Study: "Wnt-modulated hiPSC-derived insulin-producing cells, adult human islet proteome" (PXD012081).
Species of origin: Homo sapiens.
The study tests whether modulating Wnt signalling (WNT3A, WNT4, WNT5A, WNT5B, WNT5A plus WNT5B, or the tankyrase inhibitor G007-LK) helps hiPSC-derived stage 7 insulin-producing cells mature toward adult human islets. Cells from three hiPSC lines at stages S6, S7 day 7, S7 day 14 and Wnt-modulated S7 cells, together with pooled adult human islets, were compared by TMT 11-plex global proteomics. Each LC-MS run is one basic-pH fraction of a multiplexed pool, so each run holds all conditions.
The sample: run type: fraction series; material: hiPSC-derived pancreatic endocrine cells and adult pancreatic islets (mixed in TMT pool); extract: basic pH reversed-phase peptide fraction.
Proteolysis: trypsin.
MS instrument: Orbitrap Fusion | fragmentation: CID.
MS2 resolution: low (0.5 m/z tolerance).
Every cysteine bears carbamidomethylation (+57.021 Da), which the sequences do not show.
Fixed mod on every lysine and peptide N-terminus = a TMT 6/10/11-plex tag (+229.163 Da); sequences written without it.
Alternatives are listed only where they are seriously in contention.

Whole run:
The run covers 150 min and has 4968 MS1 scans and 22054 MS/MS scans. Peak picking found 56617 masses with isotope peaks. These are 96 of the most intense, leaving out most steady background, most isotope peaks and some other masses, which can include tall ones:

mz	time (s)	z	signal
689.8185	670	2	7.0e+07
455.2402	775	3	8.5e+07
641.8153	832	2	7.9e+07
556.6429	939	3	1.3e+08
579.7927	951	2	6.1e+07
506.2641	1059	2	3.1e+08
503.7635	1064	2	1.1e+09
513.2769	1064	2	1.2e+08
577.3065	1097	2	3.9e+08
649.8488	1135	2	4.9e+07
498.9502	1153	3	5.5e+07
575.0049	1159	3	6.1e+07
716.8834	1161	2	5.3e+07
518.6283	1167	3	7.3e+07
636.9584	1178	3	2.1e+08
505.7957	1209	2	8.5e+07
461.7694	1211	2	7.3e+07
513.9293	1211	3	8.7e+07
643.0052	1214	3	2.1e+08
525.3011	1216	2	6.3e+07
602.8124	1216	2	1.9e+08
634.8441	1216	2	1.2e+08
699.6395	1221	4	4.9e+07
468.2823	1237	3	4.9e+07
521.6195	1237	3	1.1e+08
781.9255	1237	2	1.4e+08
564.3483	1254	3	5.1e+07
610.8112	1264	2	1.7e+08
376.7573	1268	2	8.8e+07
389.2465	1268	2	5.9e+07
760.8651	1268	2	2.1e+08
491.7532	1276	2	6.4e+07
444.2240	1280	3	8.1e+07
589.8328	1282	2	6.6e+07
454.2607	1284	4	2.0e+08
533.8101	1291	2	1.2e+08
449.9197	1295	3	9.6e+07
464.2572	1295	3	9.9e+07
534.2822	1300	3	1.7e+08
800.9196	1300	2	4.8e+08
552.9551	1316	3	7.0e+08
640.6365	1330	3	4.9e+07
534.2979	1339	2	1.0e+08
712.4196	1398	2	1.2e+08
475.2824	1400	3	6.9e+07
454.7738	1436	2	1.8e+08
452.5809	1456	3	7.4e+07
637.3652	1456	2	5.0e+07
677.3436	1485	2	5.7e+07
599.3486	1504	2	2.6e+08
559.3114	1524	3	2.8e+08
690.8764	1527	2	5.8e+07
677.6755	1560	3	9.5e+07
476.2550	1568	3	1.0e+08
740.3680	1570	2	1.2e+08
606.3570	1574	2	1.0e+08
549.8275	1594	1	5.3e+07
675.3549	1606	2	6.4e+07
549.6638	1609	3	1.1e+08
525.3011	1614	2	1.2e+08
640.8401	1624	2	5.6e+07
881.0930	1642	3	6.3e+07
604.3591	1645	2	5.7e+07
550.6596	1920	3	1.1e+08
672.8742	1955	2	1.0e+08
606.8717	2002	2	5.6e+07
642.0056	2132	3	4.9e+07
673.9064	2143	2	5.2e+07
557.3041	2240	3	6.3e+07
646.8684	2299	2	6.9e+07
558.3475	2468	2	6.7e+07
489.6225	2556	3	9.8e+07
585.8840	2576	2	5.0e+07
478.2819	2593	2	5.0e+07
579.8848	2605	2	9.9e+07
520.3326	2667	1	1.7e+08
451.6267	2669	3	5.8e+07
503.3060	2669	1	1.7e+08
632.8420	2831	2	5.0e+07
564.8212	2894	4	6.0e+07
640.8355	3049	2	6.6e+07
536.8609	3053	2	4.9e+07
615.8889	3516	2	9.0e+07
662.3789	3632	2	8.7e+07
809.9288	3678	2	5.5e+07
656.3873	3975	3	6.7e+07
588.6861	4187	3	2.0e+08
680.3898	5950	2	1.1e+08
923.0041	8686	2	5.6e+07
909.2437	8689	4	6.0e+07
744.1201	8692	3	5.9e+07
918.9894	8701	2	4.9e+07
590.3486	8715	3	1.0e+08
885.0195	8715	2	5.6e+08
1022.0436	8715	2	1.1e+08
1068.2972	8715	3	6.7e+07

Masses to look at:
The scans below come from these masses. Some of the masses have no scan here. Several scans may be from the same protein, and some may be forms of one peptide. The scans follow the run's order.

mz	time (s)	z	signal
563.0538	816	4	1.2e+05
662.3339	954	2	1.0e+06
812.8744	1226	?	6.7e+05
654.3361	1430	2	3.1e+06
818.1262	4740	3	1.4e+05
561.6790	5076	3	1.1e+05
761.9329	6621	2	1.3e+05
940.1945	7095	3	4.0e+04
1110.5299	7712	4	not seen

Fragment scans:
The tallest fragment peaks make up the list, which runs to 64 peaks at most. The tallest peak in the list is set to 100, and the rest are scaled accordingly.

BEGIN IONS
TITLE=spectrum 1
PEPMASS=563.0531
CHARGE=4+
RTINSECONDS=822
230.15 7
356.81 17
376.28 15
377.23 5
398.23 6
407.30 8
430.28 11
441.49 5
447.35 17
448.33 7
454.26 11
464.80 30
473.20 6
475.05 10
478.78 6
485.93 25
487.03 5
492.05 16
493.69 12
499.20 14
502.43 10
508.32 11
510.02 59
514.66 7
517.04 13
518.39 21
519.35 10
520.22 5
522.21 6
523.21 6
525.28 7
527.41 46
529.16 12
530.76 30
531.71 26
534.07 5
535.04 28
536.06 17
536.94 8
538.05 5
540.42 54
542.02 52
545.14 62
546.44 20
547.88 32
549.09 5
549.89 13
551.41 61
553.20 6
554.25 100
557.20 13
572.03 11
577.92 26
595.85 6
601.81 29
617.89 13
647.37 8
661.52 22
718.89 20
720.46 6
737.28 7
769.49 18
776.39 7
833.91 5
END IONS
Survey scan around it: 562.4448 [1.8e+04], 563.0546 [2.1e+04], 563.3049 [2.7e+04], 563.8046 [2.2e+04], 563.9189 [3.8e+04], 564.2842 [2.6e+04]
Best match: SHEETDSTKEEAAK 0.99
Protein: Secretogranin-3 (SCG3, Q8WXD2)
Fragment ions:
- 464.80: b6^2+
- 601.81: b12^3+
- 661.52: y8^2+
- 518.39: y3
- 718.89: y9^2+
- 769.49: y10^2+
- 356.81: b4^2+
- 447.35: y2
- 376.28: y1
- 617.89: y7^2+
- 549.89: b8-18^2+
- 454.26: b2
- 430.28: y2-17
- 508.32: b7^2+
- 407.30: b5^2+
- 647.37: y4
- 776.39: y5
- 833.91: y11^2+
- 377.23: y1 isotope

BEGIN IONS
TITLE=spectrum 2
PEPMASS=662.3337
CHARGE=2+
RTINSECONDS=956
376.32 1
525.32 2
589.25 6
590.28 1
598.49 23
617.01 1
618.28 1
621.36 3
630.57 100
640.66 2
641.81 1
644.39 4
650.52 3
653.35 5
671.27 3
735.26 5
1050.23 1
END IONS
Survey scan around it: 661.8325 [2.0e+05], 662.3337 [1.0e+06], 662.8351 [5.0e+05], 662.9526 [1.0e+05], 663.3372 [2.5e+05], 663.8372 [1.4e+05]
Best match: AAM[Oxidation]TDAM[Oxidation]VPR 0.60
Protein: Ankycorbin (RAI14, Q9P0K7), if the peptide is right
Fragment ions:
- 589.25: y5
- 735.26: b5
- 653.35: p-18^2+
- 590.28: y5 isotope

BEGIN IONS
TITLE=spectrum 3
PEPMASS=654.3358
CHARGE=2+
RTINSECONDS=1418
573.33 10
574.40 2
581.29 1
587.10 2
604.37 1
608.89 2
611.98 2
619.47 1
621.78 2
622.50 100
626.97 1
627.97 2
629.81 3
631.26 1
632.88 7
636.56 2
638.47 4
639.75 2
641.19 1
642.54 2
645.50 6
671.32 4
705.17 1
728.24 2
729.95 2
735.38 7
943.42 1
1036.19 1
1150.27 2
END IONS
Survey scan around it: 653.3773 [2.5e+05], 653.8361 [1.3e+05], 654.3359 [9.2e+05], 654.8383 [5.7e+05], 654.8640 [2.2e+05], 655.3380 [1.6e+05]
Best match: AAM[Oxidation]TDAMVPR 0.60
Protein: Ankycorbin (RAI14, Q9P0K7), if the peptide is right
Fragment ions:
- 573.33: y5
- 735.38: b5
- 645.50: p-18^2+
- 671.32: y6-17
- 574.40: y5 isotope

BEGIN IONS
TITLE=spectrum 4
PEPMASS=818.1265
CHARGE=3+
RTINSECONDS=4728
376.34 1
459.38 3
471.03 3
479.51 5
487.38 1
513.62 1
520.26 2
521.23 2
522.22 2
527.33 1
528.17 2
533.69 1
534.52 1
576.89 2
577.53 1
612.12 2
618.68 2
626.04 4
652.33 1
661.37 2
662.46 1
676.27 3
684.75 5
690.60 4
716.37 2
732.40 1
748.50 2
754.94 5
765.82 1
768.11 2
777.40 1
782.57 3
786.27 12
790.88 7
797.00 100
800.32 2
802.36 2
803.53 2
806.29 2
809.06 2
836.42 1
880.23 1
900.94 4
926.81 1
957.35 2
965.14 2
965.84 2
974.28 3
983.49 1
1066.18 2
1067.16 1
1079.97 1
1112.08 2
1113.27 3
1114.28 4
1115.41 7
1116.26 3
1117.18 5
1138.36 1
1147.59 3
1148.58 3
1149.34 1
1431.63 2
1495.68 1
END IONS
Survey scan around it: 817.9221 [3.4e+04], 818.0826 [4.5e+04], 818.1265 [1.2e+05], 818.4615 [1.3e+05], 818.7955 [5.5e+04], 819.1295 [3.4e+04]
Best match: GTVIKPPVEEYEEM[Oxidation]K 0.90
Protein: Ankycorbin (RAI14, Q9P0K7)
Fragment ions:
- 479.51: b5^2+
- 754.94: b10^2+
- 900.94: b12^2+
- 690.60: b9^2+
- 626.04: b8^2+
- 459.38: a3

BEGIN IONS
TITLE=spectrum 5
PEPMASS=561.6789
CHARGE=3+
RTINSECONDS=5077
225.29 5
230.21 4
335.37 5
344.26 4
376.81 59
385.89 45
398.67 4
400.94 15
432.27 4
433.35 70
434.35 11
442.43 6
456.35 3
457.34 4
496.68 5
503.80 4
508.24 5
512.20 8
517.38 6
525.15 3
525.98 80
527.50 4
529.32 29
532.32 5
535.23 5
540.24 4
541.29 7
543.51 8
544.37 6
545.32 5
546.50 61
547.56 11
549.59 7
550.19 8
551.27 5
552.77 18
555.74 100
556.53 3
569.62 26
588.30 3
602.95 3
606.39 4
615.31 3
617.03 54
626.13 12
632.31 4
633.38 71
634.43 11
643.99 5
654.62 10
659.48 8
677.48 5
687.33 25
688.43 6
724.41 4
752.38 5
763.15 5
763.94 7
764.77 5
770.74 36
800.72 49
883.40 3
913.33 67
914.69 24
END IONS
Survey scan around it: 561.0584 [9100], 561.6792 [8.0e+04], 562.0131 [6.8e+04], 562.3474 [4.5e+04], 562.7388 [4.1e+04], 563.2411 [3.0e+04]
Best match: SSPSVLIHSLGK 0.99
Protein: Ankycorbin (RAI14, Q9P0K7)
Fragment ions:
- 555.74: p-18^3+
- 525.98: b8^2+
- 633.38: y4
- 433.35: y2
- 546.50: y3
- 617.03: b10-18^2+
- 800.72: b6
- 385.89: y5^2+
- 770.74: y5
- 529.32: y3-17
- 569.62: b9^2+
- 687.33: b5
- 400.94: b6^2+
- 626.13: b10^2+
- 547.56: y3 isotope
- 434.35: y2 isotope
- 634.43: y4 isotope
- 654.62: b11^2+
- 442.43: y6^2+
- 688.43: b5 isotope
- 588.30: b4

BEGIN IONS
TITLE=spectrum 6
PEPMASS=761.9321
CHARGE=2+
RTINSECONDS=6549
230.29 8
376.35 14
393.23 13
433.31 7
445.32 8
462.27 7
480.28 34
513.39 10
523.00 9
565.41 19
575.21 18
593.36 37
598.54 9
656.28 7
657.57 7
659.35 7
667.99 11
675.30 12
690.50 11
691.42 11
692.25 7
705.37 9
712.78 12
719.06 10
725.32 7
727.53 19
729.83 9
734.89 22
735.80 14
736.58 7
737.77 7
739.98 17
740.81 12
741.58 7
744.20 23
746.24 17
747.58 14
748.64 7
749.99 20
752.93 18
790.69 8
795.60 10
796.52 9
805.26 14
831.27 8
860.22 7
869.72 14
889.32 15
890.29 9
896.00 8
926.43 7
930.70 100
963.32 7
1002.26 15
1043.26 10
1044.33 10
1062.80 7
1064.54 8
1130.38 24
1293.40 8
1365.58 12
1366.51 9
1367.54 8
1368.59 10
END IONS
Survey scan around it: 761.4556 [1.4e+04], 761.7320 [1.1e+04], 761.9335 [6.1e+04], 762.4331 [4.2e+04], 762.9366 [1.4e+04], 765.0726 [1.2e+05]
Best match: YSIPQAIFAQR 0.99
Protein: One cut domain family member 2 (ONECUT2, O95948) (or a close relative)
Fragment ions:
- 930.70: y8
- 593.36: b3
- 480.28: b2
- 1130.38: y10
- 565.41: a3
- 752.93: p-18^2+
- 575.21: b3-18
- 889.32: b6
- 393.23: b1
- 690.50: b4
- 890.29: b6 isotope
- 705.37: y6
- 462.27: b2-18

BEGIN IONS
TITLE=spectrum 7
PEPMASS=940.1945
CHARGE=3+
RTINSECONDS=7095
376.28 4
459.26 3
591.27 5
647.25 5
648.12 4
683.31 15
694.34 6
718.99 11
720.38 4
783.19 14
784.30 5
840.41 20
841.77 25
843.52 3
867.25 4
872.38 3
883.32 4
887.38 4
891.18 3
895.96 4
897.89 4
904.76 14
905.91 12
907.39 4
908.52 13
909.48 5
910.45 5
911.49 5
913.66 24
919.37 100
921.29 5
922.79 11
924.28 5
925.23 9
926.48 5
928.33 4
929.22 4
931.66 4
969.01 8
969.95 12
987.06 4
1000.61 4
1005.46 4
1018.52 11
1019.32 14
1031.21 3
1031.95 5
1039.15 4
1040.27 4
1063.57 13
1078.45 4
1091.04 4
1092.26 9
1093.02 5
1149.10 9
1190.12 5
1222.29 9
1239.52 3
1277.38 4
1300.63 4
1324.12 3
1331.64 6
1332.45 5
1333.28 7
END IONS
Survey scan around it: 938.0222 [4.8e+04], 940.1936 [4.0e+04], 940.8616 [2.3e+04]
Best match: LVHDKELAAEDEQVFLM[Oxidation]K 0.99
Protein: Cytoplasmic dynein 1 light intermediate chain 2 (DYNC1LI2, O43237)
Fragment ions:
- 840.41: b11^2+
- 683.31: b8^2+ or y9-18^2+
- 783.19: b10^2+
- 904.76: b12^2+
- 1063.57: y14^2+
- 1018.52: b14^2+
- 1222.29: b17^2+
- 1149.10: b16^2+
- 1092.26: b15^2+
- 969.01: b13^2+
- 694.34: b4
- 376.28: y1

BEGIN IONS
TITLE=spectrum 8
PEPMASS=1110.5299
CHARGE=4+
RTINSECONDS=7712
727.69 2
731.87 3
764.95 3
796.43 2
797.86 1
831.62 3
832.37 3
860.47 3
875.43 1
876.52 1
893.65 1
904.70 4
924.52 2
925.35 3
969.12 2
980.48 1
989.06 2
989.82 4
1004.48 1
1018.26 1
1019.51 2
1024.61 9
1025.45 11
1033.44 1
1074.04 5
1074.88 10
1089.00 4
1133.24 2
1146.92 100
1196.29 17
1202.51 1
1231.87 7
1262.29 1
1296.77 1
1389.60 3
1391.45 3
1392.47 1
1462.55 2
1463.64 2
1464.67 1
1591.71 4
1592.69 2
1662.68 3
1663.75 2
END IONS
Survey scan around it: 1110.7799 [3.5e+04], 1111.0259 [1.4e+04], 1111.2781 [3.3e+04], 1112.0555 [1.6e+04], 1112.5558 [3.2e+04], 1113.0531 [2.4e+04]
Best match: EEEEEEEEEAEAGEEAVPEEEGPTVVLNPHPSLGYK 0.90
Protein: Chromogranin-A (CHGA, P10645)
Fragment ions:
- 1146.92: y19^2+
- 1196.29: y20^2+
- 1074.88: b17^2+
- 1024.61: y17-18^2+ or b16^2+
- 1089.00: y18-18^2+
- 1591.71: b11
- 904.70: y15^2+
- 764.95: y19^3+
- 1662.68: b12
- 1391.45: b9
- 1462.55: b10
- 796.43: y5
- 1592.69: b11 isotope
- 1663.75: b12 isotope
- 1463.64: b10 isotope
- 1392.47: b9 isotope

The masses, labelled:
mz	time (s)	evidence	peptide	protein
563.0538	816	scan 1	SHEETDSTKEEAAK	SCG3
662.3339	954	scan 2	AAM[Oxidation]TDAM[Oxidation]VPR (uncertain)	RAI14, if the peptide is right
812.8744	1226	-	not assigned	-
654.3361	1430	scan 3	AAM[Oxidation]TDAMVPR (uncertain)	RAI14, if the peptide is right
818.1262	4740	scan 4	GTVIKPPVEEYEEM[Oxidation]K	RAI14
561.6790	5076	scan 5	SSPSVLIHSLGK	RAI14
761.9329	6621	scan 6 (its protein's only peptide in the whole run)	YSIPQAIFAQR	ONECUT2 (or a close relative) (rests on one peptide)
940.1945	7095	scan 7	LVHDKELAAEDEQVFLM[Oxidation]K	DYNC1LI2
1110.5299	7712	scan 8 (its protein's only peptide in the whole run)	EEEEEEEEEAEAGEEAVPEEEGPTVVLNPHPSLGYK	CHGA (rests on one peptide)

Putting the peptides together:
- Scans 4 and 5: 2 peptides of Ankycorbin (RAI14, Q9P0K7). These scans cover residues 411-422 and 566-580 of its 980 residues. Scans 2 and 3 may belong here too.